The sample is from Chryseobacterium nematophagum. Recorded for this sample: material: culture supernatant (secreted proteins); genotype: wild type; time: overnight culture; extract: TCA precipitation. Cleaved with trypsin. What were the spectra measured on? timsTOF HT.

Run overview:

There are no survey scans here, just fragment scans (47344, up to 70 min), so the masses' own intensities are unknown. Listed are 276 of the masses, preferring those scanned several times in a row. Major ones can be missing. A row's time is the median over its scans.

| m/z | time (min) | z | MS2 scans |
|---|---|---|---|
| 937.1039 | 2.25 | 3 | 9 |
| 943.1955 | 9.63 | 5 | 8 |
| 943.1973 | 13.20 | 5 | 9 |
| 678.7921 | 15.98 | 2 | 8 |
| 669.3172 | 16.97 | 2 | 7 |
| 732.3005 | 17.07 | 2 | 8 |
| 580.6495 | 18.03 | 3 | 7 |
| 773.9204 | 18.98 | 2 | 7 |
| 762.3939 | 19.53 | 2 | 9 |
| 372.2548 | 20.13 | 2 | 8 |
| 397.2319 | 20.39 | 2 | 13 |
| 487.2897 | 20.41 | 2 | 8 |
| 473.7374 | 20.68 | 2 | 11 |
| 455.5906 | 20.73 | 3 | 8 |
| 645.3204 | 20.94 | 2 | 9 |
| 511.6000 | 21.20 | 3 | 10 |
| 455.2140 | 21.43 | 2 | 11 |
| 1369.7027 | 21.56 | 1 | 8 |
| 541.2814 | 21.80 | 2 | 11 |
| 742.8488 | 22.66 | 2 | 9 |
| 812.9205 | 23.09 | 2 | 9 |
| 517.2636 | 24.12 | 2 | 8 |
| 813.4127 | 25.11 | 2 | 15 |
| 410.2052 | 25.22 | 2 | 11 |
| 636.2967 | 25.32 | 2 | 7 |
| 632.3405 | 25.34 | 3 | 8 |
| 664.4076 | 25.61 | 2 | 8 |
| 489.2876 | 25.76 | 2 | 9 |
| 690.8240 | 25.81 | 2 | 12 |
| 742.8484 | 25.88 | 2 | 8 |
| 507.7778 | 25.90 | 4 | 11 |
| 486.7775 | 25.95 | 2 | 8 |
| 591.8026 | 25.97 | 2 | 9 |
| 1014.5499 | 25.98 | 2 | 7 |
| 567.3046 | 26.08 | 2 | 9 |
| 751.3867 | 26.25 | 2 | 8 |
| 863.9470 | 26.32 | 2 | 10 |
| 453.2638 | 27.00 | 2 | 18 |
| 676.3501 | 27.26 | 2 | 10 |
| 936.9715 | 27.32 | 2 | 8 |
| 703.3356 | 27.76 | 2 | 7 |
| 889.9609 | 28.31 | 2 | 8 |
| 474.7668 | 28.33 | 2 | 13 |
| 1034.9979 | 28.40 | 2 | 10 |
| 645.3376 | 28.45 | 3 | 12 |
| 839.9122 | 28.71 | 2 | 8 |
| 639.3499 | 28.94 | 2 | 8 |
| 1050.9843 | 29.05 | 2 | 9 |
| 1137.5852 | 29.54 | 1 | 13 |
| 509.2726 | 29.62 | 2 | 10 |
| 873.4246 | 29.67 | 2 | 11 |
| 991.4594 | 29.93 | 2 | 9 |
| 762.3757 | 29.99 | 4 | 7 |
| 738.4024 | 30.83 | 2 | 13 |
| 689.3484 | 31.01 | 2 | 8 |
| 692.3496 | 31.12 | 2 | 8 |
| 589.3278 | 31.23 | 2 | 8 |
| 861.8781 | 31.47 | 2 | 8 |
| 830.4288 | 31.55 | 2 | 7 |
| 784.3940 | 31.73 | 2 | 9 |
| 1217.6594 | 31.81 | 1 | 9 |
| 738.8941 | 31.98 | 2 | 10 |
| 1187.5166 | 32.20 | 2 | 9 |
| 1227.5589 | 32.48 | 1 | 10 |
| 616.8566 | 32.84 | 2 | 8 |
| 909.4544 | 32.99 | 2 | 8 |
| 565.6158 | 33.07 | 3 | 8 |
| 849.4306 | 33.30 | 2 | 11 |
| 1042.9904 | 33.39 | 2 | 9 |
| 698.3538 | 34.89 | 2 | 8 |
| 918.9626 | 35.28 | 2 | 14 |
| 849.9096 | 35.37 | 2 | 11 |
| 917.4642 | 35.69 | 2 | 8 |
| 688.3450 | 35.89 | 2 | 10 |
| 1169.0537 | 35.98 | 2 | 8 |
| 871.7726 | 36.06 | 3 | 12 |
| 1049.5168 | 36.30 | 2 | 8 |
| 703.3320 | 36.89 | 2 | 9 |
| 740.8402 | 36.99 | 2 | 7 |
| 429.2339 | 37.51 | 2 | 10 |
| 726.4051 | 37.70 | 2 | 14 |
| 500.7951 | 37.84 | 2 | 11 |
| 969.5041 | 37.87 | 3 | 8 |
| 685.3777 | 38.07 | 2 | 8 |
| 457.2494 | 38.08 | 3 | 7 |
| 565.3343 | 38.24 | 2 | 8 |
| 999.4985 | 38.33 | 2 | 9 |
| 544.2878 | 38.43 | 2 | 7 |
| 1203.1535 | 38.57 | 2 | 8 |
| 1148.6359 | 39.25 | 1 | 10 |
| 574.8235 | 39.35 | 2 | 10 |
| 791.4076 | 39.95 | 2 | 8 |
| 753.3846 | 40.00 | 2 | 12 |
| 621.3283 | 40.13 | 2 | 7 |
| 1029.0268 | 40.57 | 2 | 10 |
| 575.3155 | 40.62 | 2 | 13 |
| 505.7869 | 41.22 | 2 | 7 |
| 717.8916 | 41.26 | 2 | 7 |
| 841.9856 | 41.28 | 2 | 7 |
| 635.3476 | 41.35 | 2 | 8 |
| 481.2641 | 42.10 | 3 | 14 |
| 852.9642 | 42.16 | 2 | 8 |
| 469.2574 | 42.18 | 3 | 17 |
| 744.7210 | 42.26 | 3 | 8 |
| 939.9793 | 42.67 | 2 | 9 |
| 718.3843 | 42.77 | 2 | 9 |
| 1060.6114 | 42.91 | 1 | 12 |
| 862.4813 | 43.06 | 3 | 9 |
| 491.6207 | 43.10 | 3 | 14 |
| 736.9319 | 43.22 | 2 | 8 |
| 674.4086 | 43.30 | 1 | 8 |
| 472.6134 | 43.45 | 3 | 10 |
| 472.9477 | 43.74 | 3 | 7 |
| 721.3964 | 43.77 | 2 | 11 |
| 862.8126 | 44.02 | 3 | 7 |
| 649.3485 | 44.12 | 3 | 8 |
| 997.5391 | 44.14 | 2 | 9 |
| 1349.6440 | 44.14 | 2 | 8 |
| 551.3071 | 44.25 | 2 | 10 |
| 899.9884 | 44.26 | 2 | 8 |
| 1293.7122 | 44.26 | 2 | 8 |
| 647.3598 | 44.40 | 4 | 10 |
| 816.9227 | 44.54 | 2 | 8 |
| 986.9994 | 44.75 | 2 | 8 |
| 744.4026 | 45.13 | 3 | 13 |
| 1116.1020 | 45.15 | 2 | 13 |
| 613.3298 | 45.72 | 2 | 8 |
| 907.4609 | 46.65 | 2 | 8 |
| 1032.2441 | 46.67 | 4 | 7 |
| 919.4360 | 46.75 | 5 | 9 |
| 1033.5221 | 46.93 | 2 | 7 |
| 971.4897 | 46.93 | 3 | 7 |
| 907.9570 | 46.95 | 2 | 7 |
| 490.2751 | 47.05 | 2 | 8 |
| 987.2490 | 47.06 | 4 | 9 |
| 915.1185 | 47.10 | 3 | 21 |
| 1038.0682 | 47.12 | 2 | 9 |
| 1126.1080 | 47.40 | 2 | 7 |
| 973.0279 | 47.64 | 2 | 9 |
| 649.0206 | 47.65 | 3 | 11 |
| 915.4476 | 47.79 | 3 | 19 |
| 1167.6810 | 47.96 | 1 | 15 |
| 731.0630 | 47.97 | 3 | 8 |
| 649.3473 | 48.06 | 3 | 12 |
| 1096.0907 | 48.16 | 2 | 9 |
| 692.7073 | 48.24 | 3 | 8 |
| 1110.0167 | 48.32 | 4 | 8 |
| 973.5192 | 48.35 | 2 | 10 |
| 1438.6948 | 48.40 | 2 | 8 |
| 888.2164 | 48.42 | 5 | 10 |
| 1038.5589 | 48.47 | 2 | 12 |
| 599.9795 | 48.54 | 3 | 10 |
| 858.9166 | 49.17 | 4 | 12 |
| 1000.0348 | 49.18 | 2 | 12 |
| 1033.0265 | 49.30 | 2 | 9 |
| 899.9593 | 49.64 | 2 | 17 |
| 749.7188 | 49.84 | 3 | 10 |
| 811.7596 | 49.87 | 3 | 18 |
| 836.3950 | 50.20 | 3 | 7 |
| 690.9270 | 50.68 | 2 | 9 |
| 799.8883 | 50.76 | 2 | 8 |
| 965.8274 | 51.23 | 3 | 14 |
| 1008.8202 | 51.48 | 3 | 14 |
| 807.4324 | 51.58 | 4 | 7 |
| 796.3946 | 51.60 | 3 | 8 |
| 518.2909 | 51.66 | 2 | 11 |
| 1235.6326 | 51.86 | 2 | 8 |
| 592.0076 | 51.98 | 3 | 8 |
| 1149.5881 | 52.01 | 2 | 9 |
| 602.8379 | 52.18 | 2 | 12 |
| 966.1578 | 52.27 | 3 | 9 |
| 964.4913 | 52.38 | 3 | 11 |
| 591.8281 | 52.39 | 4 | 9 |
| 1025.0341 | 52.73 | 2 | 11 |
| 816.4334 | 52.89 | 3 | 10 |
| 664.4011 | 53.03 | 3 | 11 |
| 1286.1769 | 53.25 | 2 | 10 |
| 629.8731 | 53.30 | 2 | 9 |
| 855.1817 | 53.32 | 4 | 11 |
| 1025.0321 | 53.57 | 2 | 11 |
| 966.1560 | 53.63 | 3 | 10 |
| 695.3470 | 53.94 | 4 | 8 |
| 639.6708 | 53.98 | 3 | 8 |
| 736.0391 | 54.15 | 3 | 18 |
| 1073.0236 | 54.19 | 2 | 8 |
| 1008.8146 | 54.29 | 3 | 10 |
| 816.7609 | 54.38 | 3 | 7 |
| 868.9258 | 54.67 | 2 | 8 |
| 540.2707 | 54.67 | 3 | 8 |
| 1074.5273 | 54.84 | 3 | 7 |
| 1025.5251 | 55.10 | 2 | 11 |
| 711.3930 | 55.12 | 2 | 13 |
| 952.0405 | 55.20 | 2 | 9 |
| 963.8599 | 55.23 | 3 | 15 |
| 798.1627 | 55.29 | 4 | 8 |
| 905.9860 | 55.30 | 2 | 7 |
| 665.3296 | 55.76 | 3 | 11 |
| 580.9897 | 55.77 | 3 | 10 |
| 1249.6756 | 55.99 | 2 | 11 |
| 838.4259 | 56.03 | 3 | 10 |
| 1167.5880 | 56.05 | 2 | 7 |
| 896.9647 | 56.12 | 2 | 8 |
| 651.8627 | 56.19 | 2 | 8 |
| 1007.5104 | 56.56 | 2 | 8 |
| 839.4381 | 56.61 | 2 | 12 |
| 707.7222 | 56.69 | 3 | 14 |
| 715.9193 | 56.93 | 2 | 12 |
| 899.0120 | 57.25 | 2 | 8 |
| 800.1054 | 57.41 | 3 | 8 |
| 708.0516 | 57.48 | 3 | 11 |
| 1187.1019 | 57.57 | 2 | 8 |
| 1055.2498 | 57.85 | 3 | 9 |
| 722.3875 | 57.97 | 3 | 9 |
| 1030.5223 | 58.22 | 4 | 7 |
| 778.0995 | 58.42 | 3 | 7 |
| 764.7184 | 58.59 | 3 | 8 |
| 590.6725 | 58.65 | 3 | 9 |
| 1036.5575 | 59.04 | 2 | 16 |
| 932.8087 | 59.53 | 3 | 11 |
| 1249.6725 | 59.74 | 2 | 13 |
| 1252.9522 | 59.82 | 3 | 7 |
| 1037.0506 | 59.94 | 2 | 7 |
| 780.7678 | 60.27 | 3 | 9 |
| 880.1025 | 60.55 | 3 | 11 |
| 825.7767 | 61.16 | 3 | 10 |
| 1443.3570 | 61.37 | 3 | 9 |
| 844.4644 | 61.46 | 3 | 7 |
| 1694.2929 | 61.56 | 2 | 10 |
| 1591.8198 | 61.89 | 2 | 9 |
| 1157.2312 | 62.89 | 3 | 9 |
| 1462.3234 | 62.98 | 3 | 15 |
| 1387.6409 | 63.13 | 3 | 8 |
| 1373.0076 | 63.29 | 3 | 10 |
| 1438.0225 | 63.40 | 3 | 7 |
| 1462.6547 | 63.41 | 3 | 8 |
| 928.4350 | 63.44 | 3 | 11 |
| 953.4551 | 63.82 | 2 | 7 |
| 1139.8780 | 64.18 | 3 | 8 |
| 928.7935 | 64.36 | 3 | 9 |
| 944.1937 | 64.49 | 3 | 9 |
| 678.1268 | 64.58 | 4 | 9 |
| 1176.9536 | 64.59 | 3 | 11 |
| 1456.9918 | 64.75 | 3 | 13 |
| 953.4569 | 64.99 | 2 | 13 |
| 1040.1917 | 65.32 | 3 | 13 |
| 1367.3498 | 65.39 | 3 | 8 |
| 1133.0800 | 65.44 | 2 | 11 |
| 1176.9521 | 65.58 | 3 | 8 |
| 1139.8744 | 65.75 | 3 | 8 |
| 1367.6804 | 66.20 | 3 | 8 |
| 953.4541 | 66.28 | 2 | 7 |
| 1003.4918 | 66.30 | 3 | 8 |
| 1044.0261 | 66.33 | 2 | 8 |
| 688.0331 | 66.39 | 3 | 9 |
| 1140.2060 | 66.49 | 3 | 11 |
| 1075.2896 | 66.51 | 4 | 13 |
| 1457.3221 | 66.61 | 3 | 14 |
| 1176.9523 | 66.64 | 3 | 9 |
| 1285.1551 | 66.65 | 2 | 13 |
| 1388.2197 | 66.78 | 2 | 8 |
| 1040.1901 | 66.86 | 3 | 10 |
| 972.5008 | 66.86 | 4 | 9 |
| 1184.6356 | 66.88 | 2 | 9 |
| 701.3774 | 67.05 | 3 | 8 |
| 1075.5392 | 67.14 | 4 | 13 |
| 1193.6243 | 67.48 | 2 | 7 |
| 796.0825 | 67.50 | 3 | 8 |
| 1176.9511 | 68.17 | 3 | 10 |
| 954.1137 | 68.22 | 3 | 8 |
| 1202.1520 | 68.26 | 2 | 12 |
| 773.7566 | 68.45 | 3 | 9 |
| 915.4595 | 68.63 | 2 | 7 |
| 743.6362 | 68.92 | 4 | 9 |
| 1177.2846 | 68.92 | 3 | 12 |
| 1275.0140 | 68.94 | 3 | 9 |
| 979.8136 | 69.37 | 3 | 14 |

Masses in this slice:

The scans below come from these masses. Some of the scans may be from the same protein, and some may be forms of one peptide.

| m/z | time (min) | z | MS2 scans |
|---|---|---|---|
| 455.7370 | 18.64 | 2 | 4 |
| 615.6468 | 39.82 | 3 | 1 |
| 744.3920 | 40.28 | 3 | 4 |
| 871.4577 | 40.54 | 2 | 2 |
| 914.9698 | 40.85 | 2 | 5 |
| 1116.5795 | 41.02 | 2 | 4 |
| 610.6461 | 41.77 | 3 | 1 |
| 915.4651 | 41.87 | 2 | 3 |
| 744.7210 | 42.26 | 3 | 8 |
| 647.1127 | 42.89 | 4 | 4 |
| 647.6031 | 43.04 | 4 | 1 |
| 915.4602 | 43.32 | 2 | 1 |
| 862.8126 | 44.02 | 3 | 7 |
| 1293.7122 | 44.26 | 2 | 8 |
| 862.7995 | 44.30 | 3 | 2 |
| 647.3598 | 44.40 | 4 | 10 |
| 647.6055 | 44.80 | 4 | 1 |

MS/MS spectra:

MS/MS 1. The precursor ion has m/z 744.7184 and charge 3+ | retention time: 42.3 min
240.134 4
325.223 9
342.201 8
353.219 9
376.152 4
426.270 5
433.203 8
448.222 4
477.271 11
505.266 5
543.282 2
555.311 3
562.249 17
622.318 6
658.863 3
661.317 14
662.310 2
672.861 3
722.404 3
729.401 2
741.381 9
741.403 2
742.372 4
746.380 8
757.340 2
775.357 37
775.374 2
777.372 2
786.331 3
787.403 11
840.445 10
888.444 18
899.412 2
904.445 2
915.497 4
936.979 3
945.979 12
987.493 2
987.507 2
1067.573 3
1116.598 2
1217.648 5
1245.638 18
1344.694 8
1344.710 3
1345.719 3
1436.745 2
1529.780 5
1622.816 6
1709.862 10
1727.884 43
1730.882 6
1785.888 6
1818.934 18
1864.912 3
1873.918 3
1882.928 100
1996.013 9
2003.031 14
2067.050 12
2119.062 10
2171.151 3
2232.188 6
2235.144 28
Suggested sequence: LDIYPTKVEGQ(deam)VINVEGNDK, 0.98
Protein: T9SS C-terminal target domain-containing protein (D1632_00030, A0A3M7LGI3)
Peak assignments: 342.201: b3+; 426.270: internal-PTKV; 433.203: y4+; 477.271: a4+; 505.266: b4+; 555.311: internal-PTKVE; 562.249: y5+; 661.317: y6+; 672.861: b12++; 729.401: b13++; 757.340: y7-H2O+; 775.357: y7+; 888.444: y8+; 936.979: y17-H2O++; 945.979: y17++; 987.507: y9+; 1116.598: b10+; 1217.648: a11+; 1245.638: b11+; 1344.710: b12+; 1345.719: b12+ isotope; 1529.780: y14+; 1709.862: y16-H2O+; 1727.884: y16+; 1873.918: y17-NH3+; 2119.062: y19+

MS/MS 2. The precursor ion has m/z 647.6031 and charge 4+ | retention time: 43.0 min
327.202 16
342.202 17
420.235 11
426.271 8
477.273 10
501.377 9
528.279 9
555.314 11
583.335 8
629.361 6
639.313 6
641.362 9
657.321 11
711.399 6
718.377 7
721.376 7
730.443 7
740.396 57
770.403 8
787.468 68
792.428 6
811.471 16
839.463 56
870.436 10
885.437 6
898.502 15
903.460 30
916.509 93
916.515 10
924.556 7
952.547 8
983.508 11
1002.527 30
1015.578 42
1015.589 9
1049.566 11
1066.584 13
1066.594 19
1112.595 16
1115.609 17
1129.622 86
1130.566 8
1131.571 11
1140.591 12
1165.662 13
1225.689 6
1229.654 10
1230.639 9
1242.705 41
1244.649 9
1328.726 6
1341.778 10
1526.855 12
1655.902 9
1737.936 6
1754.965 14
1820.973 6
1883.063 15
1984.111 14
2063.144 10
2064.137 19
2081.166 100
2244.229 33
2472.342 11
Suggested sequence: LDIYPTKVEGQ(deam)VINVEGNDKILK isolated at M+1, 0.90
Protein: T9SS C-terminal target domain-containing protein (D1632_00030, A0A3M7LGI3)
Peak assignments: 327.202: internal-PTK; 342.202: b3+; 426.271: internal-PTKV; 501.377: y4+; 555.314: internal-PTKVE; 730.443: y6+; 787.468: y7+; 898.502: y8-H2O+; 916.509: y8+; 1015.578: y9+; 1112.595: y10-NH3+; 1129.622: y10+; 1225.689: y11-NH3+; 1242.705: y11+; 1341.778: y12+; 1737.936: y16-H2O+; 2064.137: y19-H2O+

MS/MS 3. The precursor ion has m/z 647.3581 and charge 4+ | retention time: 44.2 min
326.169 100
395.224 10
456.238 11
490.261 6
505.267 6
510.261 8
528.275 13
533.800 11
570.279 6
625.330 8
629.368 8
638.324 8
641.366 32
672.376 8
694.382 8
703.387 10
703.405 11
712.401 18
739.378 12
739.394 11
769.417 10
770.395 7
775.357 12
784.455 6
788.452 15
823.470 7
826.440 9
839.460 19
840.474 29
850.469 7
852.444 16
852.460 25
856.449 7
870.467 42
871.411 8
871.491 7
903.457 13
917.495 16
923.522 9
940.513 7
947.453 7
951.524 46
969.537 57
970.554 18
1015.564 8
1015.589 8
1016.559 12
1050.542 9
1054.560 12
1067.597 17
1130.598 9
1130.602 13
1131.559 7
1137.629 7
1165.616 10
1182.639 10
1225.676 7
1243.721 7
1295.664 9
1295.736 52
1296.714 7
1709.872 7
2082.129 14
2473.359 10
Relative to scan 1, the neutral mass is about 354.27 Da heavier. The peaks in common include that scan's b4+. Shifted by that mass: that scan's y16+ to 2082.129 (y19+ here), y19+ to 2473.359 (y22+ here).
Suggested sequence: LDIYPTKVEGQVINVEGN(deam)DKILK, 0.70; or something else, 0.30
Protein: T9SS C-terminal target domain-containing protein (D1632_00030, A0A3M7LGI3), if the peptide is right
Peak assignments: 505.267: b4+; 672.376: b12++; 788.452: y7+; 826.440: b15-H2O++; 917.495: y8+; 1016.559: y9+; 1130.602: y10+; 1225.676: y11-H2O+; 2082.129: y19+; 2473.359: y22+

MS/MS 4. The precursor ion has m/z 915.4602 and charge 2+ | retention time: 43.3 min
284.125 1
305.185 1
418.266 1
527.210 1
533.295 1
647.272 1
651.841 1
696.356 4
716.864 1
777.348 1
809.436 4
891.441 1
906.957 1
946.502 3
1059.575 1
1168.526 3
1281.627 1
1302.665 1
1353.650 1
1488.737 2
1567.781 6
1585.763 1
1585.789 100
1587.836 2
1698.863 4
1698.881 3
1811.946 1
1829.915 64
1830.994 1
Suggested sequence: MLPGEQ(deam)NLHIYDLASK, 0.55; or MLPGEQN(deam)LHIYDLASK, 0.45
These differ only in where the modification sits.
Protein: T9SS C-terminal target domain-containing protein (D1632_00030, A0A3M7LGI3)
Peak assignments, taking the likeliest candidate: 284.125: internal-PGE; 305.185: y3+; 418.266: y4+; 527.210: internal-PGEQ(deam)N; 533.295: y5+; 651.841: y11++; 696.356: y6+; 809.436: y7+; 906.957: precursor-NH3++; 946.502: y8+; 1059.575: y9+; 1302.665: y11+; 1488.737: y13+; 1567.781: y14-H2O+; 1585.789: y14+; 1698.863: y15+; 1829.915: precursor+

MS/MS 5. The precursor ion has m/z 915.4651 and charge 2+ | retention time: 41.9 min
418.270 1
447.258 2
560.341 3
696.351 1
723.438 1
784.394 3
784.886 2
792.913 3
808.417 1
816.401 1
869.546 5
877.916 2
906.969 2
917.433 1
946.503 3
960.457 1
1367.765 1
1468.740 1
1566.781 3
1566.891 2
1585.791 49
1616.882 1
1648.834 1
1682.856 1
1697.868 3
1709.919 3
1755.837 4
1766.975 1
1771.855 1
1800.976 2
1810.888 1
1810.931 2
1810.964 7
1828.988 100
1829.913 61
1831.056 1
Suggested sequence: MLPGEQNLHIYDLASK isolated at M+1, 0.30; or MLPGEQ(deam)NLHIYDLASK, 0.05; or something else, 0.65
The 1 Da shift has two readings: isotope or deamidation.
Protein: T9SS C-terminal target domain-containing protein (D1632_00030, A0A3M7LGI3), if the peptide is right
Peak assignments, taking the likeliest candidate: 418.270: y4+; 696.351: y6+; 784.394: y14-NH3++; 792.913: y14++; 946.503: y8+; 1566.781: y14-H2O+; 1697.868: y15+

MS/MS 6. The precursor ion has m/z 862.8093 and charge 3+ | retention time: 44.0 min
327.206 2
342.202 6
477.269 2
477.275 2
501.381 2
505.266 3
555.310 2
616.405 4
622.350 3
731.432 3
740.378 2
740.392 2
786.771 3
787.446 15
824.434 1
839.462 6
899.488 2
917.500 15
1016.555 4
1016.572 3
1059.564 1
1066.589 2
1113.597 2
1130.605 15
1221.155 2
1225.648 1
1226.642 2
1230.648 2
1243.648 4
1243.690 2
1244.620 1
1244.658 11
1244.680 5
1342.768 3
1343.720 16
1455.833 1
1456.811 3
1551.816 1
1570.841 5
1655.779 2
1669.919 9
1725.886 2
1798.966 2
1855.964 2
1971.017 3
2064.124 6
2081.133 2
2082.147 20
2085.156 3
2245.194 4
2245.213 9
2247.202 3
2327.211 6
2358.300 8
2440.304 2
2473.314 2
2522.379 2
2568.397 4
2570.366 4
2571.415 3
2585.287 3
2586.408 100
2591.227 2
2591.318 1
Against scan 1, the neutral mass is about 354.27 Da heavier. Recurring here: that scan's b3+ and b4+. Shifted by that mass: scan 1's y16+ to 2082.147 (y19+ here), y19+ to 2473.314 (y22+ here).
Suggested sequence: LDIYPTKVEGQVINVEGN(deam)DKILK, 0.99
Protein: T9SS C-terminal target domain-containing protein (D1632_00030, A0A3M7LGI3)
Peak assignments: 327.206: internal-PTK; 342.202: b3+; 477.275: a4+; 501.381: y4+; 505.266: b4+; 616.405: y5+; 622.350: y11++; 731.432: y6+; 786.771: y21+++; 899.488: y8-H2O+; 917.500: y8+; 1016.555: y9+; 1059.564: b9+; 1113.597: y10-NH3+; 1130.605: y10+; 1226.642: b11-H2O+; 1243.690: y11+; 1244.658: b11+; 1342.768: y12+; 1343.720: b12+; 1456.811: b13+; 1570.841: b14+; 1669.919: b15+; 1798.966: b16+; 1855.964: b17+; 1971.017: b18+; 2064.124: y19-H2O+; 2082.147: y19+; 2245.213: y20+; 2327.211: b21+; 2358.300: y21+; 2440.304: b22+; 2473.314: y22+; 2586.408: precursor+

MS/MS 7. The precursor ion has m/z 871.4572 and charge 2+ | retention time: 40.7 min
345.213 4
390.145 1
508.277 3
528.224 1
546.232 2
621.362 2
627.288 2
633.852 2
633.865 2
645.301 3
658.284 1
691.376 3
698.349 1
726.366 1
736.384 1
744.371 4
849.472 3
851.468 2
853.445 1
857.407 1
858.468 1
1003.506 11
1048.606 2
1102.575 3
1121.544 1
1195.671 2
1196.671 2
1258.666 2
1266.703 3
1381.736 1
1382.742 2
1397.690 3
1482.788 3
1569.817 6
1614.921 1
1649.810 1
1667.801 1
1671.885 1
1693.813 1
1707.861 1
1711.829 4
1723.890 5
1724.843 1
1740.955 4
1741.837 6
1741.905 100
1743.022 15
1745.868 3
Suggested sequence: ATSTN(deam)AFAKLDIYPTK, 0.99
Protein: T9SS C-terminal target domain-containing protein (D1632_00030, A0A3M7LGI3)
Peak assignments: 345.213: y3+; 508.277: y4+; 621.362: y5+; 633.852: y11++; 691.376: y12++; 736.384: y6+; 849.472: y7+; 1048.606: y9+; 1121.544: b11+; 1195.671: y10+; 1196.671: y10+ isotope; 1266.703: y11+; 1381.736: y12+; 1397.690: b13+; 1482.788: y13+; 1569.817: y14+; 1741.905: precursor+

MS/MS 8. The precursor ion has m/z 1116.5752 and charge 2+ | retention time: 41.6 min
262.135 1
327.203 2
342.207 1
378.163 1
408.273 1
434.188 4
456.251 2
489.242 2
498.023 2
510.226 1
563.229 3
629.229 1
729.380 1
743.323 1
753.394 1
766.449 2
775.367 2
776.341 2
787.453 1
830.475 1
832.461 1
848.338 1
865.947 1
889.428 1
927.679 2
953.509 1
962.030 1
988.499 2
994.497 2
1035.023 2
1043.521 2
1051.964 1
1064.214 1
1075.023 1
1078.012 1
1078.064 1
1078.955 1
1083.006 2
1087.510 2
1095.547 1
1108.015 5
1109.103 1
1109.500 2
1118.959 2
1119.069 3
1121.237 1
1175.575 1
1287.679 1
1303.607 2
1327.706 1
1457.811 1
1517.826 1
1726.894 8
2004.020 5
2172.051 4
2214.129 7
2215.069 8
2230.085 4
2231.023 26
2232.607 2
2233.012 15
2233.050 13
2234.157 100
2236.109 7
Suggested sequence: no confident match

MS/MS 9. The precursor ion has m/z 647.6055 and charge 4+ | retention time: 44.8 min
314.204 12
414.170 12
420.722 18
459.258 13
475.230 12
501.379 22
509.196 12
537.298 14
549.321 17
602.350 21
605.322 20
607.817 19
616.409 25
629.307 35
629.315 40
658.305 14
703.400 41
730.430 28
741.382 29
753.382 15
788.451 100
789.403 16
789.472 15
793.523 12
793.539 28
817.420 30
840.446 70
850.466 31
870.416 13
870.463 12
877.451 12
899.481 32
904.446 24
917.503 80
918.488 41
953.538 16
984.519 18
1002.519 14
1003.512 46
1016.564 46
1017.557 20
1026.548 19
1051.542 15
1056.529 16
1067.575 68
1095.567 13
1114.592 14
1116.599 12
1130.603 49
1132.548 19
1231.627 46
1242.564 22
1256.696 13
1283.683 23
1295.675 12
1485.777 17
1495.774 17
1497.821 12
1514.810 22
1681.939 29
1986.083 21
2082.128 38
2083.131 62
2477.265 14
Suggested sequence: LDIYPTKVEGQVINVEGN(deam)DKILK isolated at M+1, 0.75; or LDIYPTKVEGQ(deam)VINVEGN(deam)DKILK, 0.15
The 1 Da shift has two readings: isotope or deamidation.
Protein: T9SS C-terminal target domain-containing protein (D1632_00030, A0A3M7LGI3)
Peak assignments, taking the likeliest candidate: 314.204: a3+; 459.258: y8++; 501.379: y4+; 616.409: y5+; 788.451: y7+; 899.481: y8-H2O+; 917.503: y8+; 984.519: y18-NH3++; 1016.564: y9+; 1114.592: y20-NH3++; 1116.599: b10+; 1130.603: y10+; 2082.128: y19+; 2083.131: y19+ isotope

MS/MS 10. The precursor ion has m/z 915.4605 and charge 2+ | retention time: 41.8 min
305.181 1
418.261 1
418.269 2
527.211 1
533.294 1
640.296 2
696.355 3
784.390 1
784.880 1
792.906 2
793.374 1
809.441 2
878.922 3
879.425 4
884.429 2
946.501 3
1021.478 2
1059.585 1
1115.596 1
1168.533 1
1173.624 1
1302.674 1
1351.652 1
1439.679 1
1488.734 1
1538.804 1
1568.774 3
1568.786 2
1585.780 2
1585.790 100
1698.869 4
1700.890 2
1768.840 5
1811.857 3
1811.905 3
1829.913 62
Suggested sequence: MLPGEQ(deam)NLHIYDLASK, 0.95
Protein: T9SS C-terminal target domain-containing protein (D1632_00030, A0A3M7LGI3)
Peak assignments: 305.181: y3+; 418.269: y4+; 527.211: internal-PGEQ(deam)N; 533.294: y5+; 640.296: internal-PGEQ(deam)NL; 696.355: y6+; 784.390: y14-H2O++; 784.880: y14-NH3++; 809.441: y7+; 946.501: y8+; 1021.478: b9+; 1059.585: y9+; 1173.624: y10+; 1302.674: y11+; 1488.734: y13+; 1568.774: y14-NH3+; 1585.790: y14+; 1698.869: y15+; 1829.913: precursor+

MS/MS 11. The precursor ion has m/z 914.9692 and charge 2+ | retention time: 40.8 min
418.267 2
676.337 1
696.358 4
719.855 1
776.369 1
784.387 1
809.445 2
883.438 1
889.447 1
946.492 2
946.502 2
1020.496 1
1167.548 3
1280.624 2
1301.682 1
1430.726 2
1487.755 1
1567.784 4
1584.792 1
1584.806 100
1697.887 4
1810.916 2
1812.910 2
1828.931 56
Compared with scan 10, this peptide measures about 0.98 Da lighter. The peaks in common include scan 10's y4+, y6+, y7+ and y8+. Moved by the same mass: scan 10's b9+ to 1020.496, y11+ to 1301.682, y13+ to 1487.755, y14+ to 1584.806, y15+ to 1697.887.
Suggested sequence: MLPGEQNLHIYDLASK, 0.99
Protein: T9SS C-terminal target domain-containing protein (D1632_00030, A0A3M7LGI3)
Peak assignments: 418.267: y4+; 696.358: y6+; 784.387: y14-NH3++; 809.445: y7+; 883.438: b8+; 946.502: y8+; 1020.496: b9+; 1301.682: y11+; 1430.726: y12+; 1487.755: y13+; 1567.784: y14-NH3+; 1584.806: y14+; 1697.887: y15+; 1828.931: precursor+

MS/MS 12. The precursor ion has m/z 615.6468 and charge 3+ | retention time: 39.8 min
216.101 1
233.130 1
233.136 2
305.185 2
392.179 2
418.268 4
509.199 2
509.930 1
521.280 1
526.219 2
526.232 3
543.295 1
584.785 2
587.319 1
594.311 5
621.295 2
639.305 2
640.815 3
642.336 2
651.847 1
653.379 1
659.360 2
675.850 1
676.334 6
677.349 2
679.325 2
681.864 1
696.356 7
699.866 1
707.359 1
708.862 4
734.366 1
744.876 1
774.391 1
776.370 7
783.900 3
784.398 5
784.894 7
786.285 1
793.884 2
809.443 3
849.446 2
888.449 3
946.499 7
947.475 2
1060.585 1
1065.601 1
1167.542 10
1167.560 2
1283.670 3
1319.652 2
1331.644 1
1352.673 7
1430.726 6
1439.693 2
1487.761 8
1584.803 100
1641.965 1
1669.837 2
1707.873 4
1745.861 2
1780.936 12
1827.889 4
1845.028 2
Relative to scan 11, this peptide measures about 15.99 Da heavier. Shared peaks include that scan's y4+, y6+, y7+, y8+, y12+, y13+ and y14+.
Suggested sequence: M(ox)LPGEQNLHIYDLASK, 0.99
Protein: T9SS C-terminal target domain-containing protein (D1632_00030, A0A3M7LGI3)
Peak assignments: 233.130: a2+; 305.185: y3+; 418.268: y4+; 526.232: b5-H2O+; 587.319: y10++; 594.311: precursor-CH4SO+++; 642.336: y11-H2O++; 679.325: y6-NH3+; 696.356: y6+; 707.359: y12-NH3++; 783.900: y14-H2O++; 784.398: y14-NH3++; 784.894: y14-NH3++ isotope; 809.443: y7+; 849.446: y15++; 946.499: y8+; 1283.670: y11-H2O+; 1430.726: y12+; 1487.761: y13+; 1584.803: y14+

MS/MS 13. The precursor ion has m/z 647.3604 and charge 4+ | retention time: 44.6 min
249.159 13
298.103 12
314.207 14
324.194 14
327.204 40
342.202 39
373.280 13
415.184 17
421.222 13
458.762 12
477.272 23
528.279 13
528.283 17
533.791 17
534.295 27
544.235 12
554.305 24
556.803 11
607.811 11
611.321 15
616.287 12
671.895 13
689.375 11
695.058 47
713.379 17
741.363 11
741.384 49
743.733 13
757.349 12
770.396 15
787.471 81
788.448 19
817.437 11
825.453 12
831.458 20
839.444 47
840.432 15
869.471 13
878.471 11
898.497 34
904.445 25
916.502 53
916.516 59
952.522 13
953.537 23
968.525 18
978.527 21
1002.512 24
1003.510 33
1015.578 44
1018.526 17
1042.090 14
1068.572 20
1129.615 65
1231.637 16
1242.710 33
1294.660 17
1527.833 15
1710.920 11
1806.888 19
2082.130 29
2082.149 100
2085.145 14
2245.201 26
The same neutral mass as scan 6, at another charge. A modification may sit on another residue here, which would move the fragments between the two sites. The peaks in common include scan 6's b3+, y19+ and y20+.
Suggested sequence: LDIYPTKVEGQ(deam)VINVEGNDKILK, 0.60; or LDIYPTKVEGQVINVEGNDKILK isolated at M+1, 0.25; or something else, 0.15
The 1 Da shift has two readings: isotope or deamidation.
Protein: T9SS C-terminal target domain-containing protein (D1632_00030, A0A3M7LGI3)
Peak assignments, taking the likeliest candidate: 314.207: a3+; 324.194: b3-H2O+; 327.204: internal-PTK; 342.202: b3+; 373.280: y3+; 415.184: internal-VEGQ(deam); 458.762: y8++; 556.803: y10-NH3++; 787.471: y7+; 831.458: b7+; 869.471: y16-H2O++; 878.471: y16++; 898.497: y8-H2O+; 916.516: y8+; 1015.578: y9+; 1129.615: y10+; 1242.710: y11+; 1527.833: y14+; 2082.149: y19+; 2245.201: y20+

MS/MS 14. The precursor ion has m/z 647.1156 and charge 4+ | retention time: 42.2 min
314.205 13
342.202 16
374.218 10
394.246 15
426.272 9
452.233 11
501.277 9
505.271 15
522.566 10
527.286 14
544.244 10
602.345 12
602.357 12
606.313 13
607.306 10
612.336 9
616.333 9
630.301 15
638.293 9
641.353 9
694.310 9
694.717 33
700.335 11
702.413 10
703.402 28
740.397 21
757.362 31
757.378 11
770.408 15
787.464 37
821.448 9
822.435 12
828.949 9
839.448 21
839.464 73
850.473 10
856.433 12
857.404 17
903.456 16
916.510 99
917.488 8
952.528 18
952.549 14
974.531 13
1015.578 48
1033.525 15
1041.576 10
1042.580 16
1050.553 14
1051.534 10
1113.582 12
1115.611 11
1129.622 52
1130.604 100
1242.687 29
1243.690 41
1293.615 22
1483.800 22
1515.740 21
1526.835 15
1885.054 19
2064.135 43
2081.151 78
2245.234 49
Relative to scan 6, this peptide measures about 0.97 Da lighter. Recurring here: scan 6's b3+ and b4+. Shifted by that mass: scan 6's y8+ to 916.510, y9+ to 1015.578, y10+ to 1129.622, y19+ to 2081.151.
Suggested sequence: LDIYPTKVEGQVINVEGNDKILK, 0.90
Protein: T9SS C-terminal target domain-containing protein (D1632_00030, A0A3M7LGI3)
Peak assignments: 314.205: a3+; 342.202: b3+; 426.272: internal-PTKV; 505.271: b4+; 612.336: internal-PTKVEG; 787.464: y7+; 916.510: y8+; 1015.578: y9+; 1041.576: b9-H2O+; 1129.622: y10+; 1242.687: y11+; 1243.690: y11+ isotope; 1526.835: y14+; 2064.135: y19-NH3+; 2081.151: y19+

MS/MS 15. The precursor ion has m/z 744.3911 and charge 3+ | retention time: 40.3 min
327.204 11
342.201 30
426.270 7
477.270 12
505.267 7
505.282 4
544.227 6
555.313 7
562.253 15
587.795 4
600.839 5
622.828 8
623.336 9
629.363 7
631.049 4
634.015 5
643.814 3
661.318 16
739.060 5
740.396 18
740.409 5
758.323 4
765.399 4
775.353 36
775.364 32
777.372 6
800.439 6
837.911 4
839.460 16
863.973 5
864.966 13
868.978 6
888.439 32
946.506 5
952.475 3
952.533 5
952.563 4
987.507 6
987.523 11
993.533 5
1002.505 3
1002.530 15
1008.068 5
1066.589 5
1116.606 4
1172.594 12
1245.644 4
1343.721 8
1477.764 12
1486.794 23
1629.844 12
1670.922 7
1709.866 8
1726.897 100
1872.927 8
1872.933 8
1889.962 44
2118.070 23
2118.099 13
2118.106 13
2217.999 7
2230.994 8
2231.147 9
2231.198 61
Relative to scan 1, this peptide measures about 0.98 Da lighter. Shared peaks include that scan's b3+, b4+, b10+, y5+, y6+, y7+, y8+ and y9+. Shifted by that mass: scan 1's b12+ to 1343.721, y16+ to 1726.897, y19+ to 2118.070.
Suggested sequence: LDIYPTKVEGQVINVEGNDK, 0.99
Protein: T9SS C-terminal target domain-containing protein (D1632_00030, A0A3M7LGI3)
Peak assignments: 327.204: internal-PTK; 342.201: b3+; 426.270: internal-PTKV; 477.270: a4+; 505.267: b4+; 544.227: y5-H2O+; 555.313: internal-PTKVE; 562.253: y5+; 622.828: b11++; 623.336: b11++ isotope; 661.318: y6+; 758.323: y7-NH3+; 775.353: y7+; 888.439: y8+; 987.507: y9+; 1116.606: b10+; 1172.594: y11+; 1343.721: b12+; 1629.844: y15+; 1709.866: y16-NH3+; 1726.897: y16+; 1872.933: y17-NH3+; 1889.962: y17+; 2118.070: y19+; 2231.147: precursor+

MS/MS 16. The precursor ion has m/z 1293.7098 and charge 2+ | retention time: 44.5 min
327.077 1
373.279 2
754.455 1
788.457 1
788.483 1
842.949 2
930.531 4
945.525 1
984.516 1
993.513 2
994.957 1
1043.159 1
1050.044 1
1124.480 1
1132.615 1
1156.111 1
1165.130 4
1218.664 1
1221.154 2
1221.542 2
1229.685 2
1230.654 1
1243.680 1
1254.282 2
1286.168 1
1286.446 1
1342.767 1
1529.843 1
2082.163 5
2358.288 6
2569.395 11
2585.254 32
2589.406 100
Same neutral mass as scan 6, in a different charge state. Recurring here: scan 6's y11+, y12+, y19+ and y21+.
Suggested sequence: LDIYPTKVEGQVINVEGN(deam)DKILK, 0.75; or LDIYPTKVEGQVIN(deam)VEGNDKILK, 0.05; or something else, 0.20
These differ only in where the modification sits.
Protein: T9SS C-terminal target domain-containing protein (D1632_00030, A0A3M7LGI3), if the peptide is right
Peak assignments, taking the likeliest candidate: 373.279: y3+; 788.457: y7+; 930.531: b8+; 984.516: y18-NH3++; 1243.680: y11+; 1342.767: y12+; 2082.163: y19+; 2358.288: y21+

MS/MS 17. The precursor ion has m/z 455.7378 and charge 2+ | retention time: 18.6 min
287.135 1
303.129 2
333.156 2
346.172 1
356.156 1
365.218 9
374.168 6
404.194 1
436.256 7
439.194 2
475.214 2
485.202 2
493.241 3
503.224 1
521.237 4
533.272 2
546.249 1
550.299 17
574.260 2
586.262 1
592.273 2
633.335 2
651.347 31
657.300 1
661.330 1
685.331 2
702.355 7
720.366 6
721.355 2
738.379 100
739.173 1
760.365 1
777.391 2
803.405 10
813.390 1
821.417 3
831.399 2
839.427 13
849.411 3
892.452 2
Compared with scan 7, this peptide measures about 831.44 Da lighter. Shifted by that mass: that scan's y12+ to 550.299 (y5+ here), y13+ to 651.347 (y6+ here), y14+ to 738.379 (y7+ here).
Suggested sequence: ATSTNAFAK, 0.99
Protein: T9SS C-terminal target domain-containing protein (D1632_00030, A0A3M7LGI3)
Peak assignments: 287.135: internal-TNA; 303.129: internal-STN; 333.156: internal-NAF; 365.218: y3+; 374.168: internal-STNA; 404.194: internal-NAFA; 436.256: y4+; 475.214: b5+; 533.272: y5-NH3+; 546.249: b6+; 550.299: y5+; 633.335: y6-H2O+; 651.347: y6+; 720.366: y7-H2O+; 721.355: y7-NH3+; 738.379: y7+; 821.417: y8-H2O+; 839.427: y8+

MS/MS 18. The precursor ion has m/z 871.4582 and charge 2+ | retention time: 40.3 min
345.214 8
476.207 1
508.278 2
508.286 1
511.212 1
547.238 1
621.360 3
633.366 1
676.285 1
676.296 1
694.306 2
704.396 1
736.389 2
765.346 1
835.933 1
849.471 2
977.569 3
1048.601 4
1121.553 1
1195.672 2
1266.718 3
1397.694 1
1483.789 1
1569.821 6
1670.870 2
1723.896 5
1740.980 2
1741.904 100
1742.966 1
The same precursor as scan 7 and at about the same time. The peaks in common include that scan's y4+, y5+, y6+, y7+, y9+, y10+, y11+ and y14+.
Suggested sequence: ATSTN(deam)AFAKLDIYPTK, 0.95
Protein: T9SS C-terminal target domain-containing protein (D1632_00030, A0A3M7LGI3)
Peak assignments: 345.214: y3+; 476.207: b5+; 508.278: y4+; 547.238: b6+; 621.360: y5+; 676.296: b7-H2O+; 694.306: b7+; 736.389: y6+; 765.346: b8+; 835.933: y15++; 849.471: y7+; 977.569: y8+; 1048.601: y9+; 1121.553: b11+; 1195.672: y10+; 1266.718: y11+; 1397.694: b13+; 1569.821: y14+; 1670.870: y15+; 1741.904: precursor+

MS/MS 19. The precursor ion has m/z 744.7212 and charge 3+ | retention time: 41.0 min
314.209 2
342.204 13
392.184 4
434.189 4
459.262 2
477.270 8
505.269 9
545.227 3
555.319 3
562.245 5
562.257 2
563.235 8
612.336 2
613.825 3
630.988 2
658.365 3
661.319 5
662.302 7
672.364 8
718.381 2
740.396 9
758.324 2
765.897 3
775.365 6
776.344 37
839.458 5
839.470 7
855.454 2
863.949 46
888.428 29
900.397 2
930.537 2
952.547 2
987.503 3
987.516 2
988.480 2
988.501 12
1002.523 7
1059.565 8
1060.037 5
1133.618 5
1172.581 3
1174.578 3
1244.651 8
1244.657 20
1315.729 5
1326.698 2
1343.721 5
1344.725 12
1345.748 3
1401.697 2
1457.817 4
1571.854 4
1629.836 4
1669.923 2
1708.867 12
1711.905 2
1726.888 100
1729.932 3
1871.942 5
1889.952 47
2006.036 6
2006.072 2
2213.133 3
Compared with scan 15, this peptide measures about 0.99 Da heavier. The peaks in common include scan 15's b3+, b4+ and b12+. Shifted by that mass: that scan's y5+ to 563.235, y6+ to 662.302, y7+ to 776.344, y9+ to 988.501.
Suggested sequence: LDIYPTKVEGQVINVEGN(deam)DK, 0.90
Protein: T9SS C-terminal target domain-containing protein (D1632_00030, A0A3M7LGI3)
Peak assignments: 314.209: a3+; 342.204: b3+; 392.184: internal-DIY; 434.189: y4+; 477.270: a4+; 505.269: b4+; 545.227: y5-H2O+; 555.319: internal-PTKVE; 563.235: y5+; 612.336: internal-PTKVEG; 613.825: b11-H2O++; 630.988: y17+++; 662.302: y6+; 672.364: b12++; 758.324: y7-H2O+; 776.344: y7+; 855.454: y16-H2O++; 930.537: b8+; 988.501: y9+; 1002.523: y18++; 1059.565: b9+; 1060.037: y19++; 1244.651: b11+; 1315.729: a12+; 1326.698: b12-NH3+; 1343.721: b12+; 1401.697: y13+; 1669.923: b15+

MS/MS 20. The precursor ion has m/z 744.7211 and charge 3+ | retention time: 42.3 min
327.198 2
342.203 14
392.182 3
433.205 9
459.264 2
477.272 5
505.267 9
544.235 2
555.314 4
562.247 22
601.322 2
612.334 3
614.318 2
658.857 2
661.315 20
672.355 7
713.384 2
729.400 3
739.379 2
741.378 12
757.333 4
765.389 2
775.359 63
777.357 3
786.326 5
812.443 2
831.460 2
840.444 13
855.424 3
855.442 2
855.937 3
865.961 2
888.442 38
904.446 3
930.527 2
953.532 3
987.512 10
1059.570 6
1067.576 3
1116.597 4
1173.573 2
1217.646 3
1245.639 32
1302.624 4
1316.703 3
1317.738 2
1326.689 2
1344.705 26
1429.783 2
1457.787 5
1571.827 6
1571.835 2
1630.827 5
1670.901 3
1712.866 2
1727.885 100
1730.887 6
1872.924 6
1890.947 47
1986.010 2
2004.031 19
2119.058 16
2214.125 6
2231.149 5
Same precursor as scan 19. A modification may sit on another residue here, which would move the fragments between the two sites. Recurring here: scan 19's b3+, b4+, b8+ and b9+.
Suggested sequence: LDIYPTKVEGQ(deam)VINVEGNDK, 0.99
Protein: T9SS C-terminal target domain-containing protein (D1632_00030, A0A3M7LGI3)
Peak assignments: 342.203: b3+; 392.182: internal-DIY; 433.205: y4+; 477.272: a4+; 505.267: b4+; 544.235: y5-H2O+; 555.314: internal-PTKVE; 562.247: y5+; 612.334: internal-PTKVEG; 614.318: b11-H2O++; 661.315: y6+; 729.400: b13++; 765.389: y14++; 775.359: y7+; 831.460: b7+; 855.442: y16-H2O++; 855.937: y16-NH3++; 888.442: y8+; 930.527: b8+; 987.512: y9+; 1059.570: b9+; 1116.597: b10+; 1173.573: y11+; 1217.646: a11+; 1245.639: b11+; 1302.624: y12+; 1316.703: a12+; 1326.689: b12-H2O+; 1344.705: b12+; 1457.787: b13+; 1571.835: b14+; 1630.827: y15+; 1670.901: b15+; 1727.885: y16+; 1872.924: y17-H2O+; 1890.947: y17+; 1986.010: y18-H2O+; 2004.031: y18+; 2119.058: y19+

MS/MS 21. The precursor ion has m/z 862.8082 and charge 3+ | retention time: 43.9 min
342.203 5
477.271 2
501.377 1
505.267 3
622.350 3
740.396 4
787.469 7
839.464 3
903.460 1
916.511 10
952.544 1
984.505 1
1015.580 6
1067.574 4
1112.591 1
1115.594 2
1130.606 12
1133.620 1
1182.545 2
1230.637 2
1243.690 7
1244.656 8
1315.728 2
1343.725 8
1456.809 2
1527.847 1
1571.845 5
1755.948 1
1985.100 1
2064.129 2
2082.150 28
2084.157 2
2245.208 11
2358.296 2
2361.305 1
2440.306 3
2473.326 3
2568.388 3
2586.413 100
Same precursor as scan 6 and at about the same time. A modification may sit on another residue here, which would move the fragments between the two sites. The peaks in common include that scan's y4+, y10+, y11+, y11++, y19+, y20+, y21+ and y22+.
Suggested sequence: LDIYPTKVEGQVIN(deam)VEGNDKILK, 0.99
Protein: T9SS C-terminal target domain-containing protein (D1632_00030, A0A3M7LGI3)
Peak assignments: 342.203: b3+; 477.271: a4+; 501.377: y4+; 505.267: b4+; 622.350: y11++; 787.469: y7+; 916.511: y8+; 1015.580: y9+; 1112.591: y10-H2O+; 1130.606: y10+; 1243.690: y11+; 1244.656: b11+; 1315.728: a12+; 1343.725: b12+; 1456.809: b13+; 1527.847: y14+; 1571.845: b14+; 1755.948: y16+; 1985.100: y18+; 2064.129: y19-H2O+; 2082.150: y19+; 2245.208: y20+; 2358.296: y21+; 2440.306: b22+; 2473.326: y22+; 2586.413: precursor+

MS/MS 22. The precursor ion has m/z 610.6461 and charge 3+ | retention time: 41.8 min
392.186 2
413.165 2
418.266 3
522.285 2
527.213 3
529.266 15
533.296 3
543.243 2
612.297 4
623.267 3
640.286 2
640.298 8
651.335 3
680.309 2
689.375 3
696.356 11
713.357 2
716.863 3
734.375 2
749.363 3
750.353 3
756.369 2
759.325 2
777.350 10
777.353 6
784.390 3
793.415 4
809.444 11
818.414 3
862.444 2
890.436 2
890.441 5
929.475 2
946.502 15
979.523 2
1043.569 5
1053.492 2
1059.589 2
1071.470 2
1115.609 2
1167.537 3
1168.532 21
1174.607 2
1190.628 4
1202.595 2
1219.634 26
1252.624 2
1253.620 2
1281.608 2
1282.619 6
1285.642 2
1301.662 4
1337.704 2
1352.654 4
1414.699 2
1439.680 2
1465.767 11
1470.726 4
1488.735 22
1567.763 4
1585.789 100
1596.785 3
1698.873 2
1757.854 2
Same neutral mass as scan 10, at another charge and at about the same time. A modification may sit on another residue here, which would move the fragments between the two sites. Shared peaks include that scan's y5+, y6+, y7+, y8+, y9+, y13+, y14+ and y15+.
Suggested sequence: MLPGEQN(deam)LHIYDLASK, 0.85; or MLPGEQ(deam)NLHIYDLASK, 0.10
These differ only in where the modification sits.
Protein: T9SS C-terminal target domain-containing protein (D1632_00030, A0A3M7LGI3)
Peak assignments, taking the likeliest candidate: 418.266: y4+; 527.213: internal-PGEQN(deam); 529.266: y14+++; 533.296: y5+; 640.298: internal-PGEQN(deam)L; 696.356: y6+; 784.390: y14-H2O++; 809.444: y7+; 929.475: y8-NH3+; 946.502: y8+; 1059.589: y9+; 1174.607: y10+; 1285.642: y11-NH3+; 1414.699: y12-NH3+; 1470.726: y13-H2O+; 1488.735: y13+; 1567.763: y14-H2O+; 1585.789: y14+; 1596.785: b14+; 1698.873: y15+

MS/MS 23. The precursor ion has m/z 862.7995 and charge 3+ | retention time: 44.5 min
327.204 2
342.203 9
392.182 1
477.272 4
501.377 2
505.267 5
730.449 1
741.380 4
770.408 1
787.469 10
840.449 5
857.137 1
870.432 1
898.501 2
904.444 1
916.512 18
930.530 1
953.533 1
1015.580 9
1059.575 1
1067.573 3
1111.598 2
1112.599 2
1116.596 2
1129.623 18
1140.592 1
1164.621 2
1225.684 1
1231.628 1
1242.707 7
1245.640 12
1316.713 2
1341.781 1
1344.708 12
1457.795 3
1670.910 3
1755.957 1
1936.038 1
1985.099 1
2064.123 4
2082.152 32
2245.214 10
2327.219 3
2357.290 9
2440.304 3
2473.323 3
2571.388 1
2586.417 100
The same precursor as scan 21. A modification may sit on another residue here, which would move the fragments between the two sites. Recurring here: that scan's y7+, y8+, y9+, y16+, y18+, y19+, y20+ and y22+.
Suggested sequence: LDIYPTKVEGQ(deam)VINVEGNDKILK, 0.99
Protein: T9SS C-terminal target domain-containing protein (D1632_00030, A0A3M7LGI3)
Peak assignments: 327.204: internal-PTK; 342.203: b3+; 392.182: internal-DIY; 477.272: a4+; 501.377: y4+; 505.267: b4+; 730.449: y6+; 787.469: y7+; 857.137: precursor-NH3+++; 898.501: y8-H2O+; 916.512: y8+; 930.530: b8+; 1015.580: y9+; 1059.575: b9+; 1112.599: y10-NH3+; 1116.596: b10+; 1129.623: y10+; 1225.684: y11-NH3+; 1242.707: y11+; 1245.640: b11+; 1316.713: a12+; 1341.781: y12+; 1344.708: b12+; 1457.795: b13+; 1670.910: b15+; 1755.957: y16+; 1985.099: y18+; 2064.123: y19-H2O+; 2082.152: y19+; 2245.214: y20+; 2327.219: b21+; 2440.304: b22+; 2473.323: y22+; 2586.417: precursor+

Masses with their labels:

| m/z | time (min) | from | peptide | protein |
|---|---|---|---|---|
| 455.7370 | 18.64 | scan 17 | ATSTNAFAK | T9SS C-terminal target domain-containing protein (A0A3M7LGI3) |
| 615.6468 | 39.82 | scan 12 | M(ox)LPGEQNLHIYDLASK | T9SS C-terminal target domain-containing protein (A0A3M7LGI3) |
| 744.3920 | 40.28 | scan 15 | LDIYPTKVEGQVINVEGNDK | T9SS C-terminal target domain-containing protein (A0A3M7LGI3) |
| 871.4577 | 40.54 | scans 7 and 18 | ATSTN(deam)AFAKLDIYPTK | T9SS C-terminal target domain-containing protein (A0A3M7LGI3) |
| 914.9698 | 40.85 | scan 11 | MLPGEQNLHIYDLASK | T9SS C-terminal target domain-containing protein (A0A3M7LGI3) |
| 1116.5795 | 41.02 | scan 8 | unassigned | - |
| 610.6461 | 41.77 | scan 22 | MLPGEQN(deam)LHIYDLASK (site uncertain) | T9SS C-terminal target domain-containing protein (A0A3M7LGI3) |
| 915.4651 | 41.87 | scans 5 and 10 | MLPGEQ(deam)NLHIYDLASK | T9SS C-terminal target domain-containing protein (A0A3M7LGI3) |
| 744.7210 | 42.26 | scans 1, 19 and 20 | LDIYPTKVEGQ(deam)VINVEGNDK | T9SS C-terminal target domain-containing protein (A0A3M7LGI3) |
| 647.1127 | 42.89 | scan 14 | LDIYPTKVEGQVINVEGNDKILK | T9SS C-terminal target domain-containing protein (A0A3M7LGI3) |
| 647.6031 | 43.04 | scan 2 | LDIYPTKVEGQ(deam)VINVEGNDKILK isolated at M+1 | T9SS C-terminal target domain-containing protein (A0A3M7LGI3) |
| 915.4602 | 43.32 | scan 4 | MLPGEQ(deam)NLHIYDLASK (site uncertain) | T9SS C-terminal target domain-containing protein (A0A3M7LGI3) |
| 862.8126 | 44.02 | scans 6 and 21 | LDIYPTKVEGQVIN(deam)VEGNDKILK | T9SS C-terminal target domain-containing protein (A0A3M7LGI3) |
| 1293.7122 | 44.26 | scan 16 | LDIYPTKVEGQVINVEGN(deam)DKILK (uncertain) | T9SS C-terminal target domain-containing protein (A0A3M7LGI3), if the peptide is right |
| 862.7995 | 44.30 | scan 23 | LDIYPTKVEGQ(deam)VINVEGNDKILK | T9SS C-terminal target domain-containing protein (A0A3M7LGI3) |
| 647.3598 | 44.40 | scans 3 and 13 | LDIYPTKVEGQVINVEGN(deam)DKILK (uncertain) | T9SS C-terminal target domain-containing protein (A0A3M7LGI3), if the peptide is right |
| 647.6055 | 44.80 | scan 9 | LDIYPTKVEGQVINVEGN(deam)DKILK isolated at M+1 (uncertain) | T9SS C-terminal target domain-containing protein (A0A3M7LGI3) |

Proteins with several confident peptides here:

- Scans 1, 2, 4, 6, 7, 9, 10, 11, 12, 13, 14, 15, 17, 18, 19, 20, 21, 22 and 23: 5 peptides of T9SS C-terminal target domain-containing protein (D1632_00030, A0A3M7LGI3). These scans cover residues 273-288 and 295-326 of its 388 residues. Scans 3, 5 and 16 may belong here too.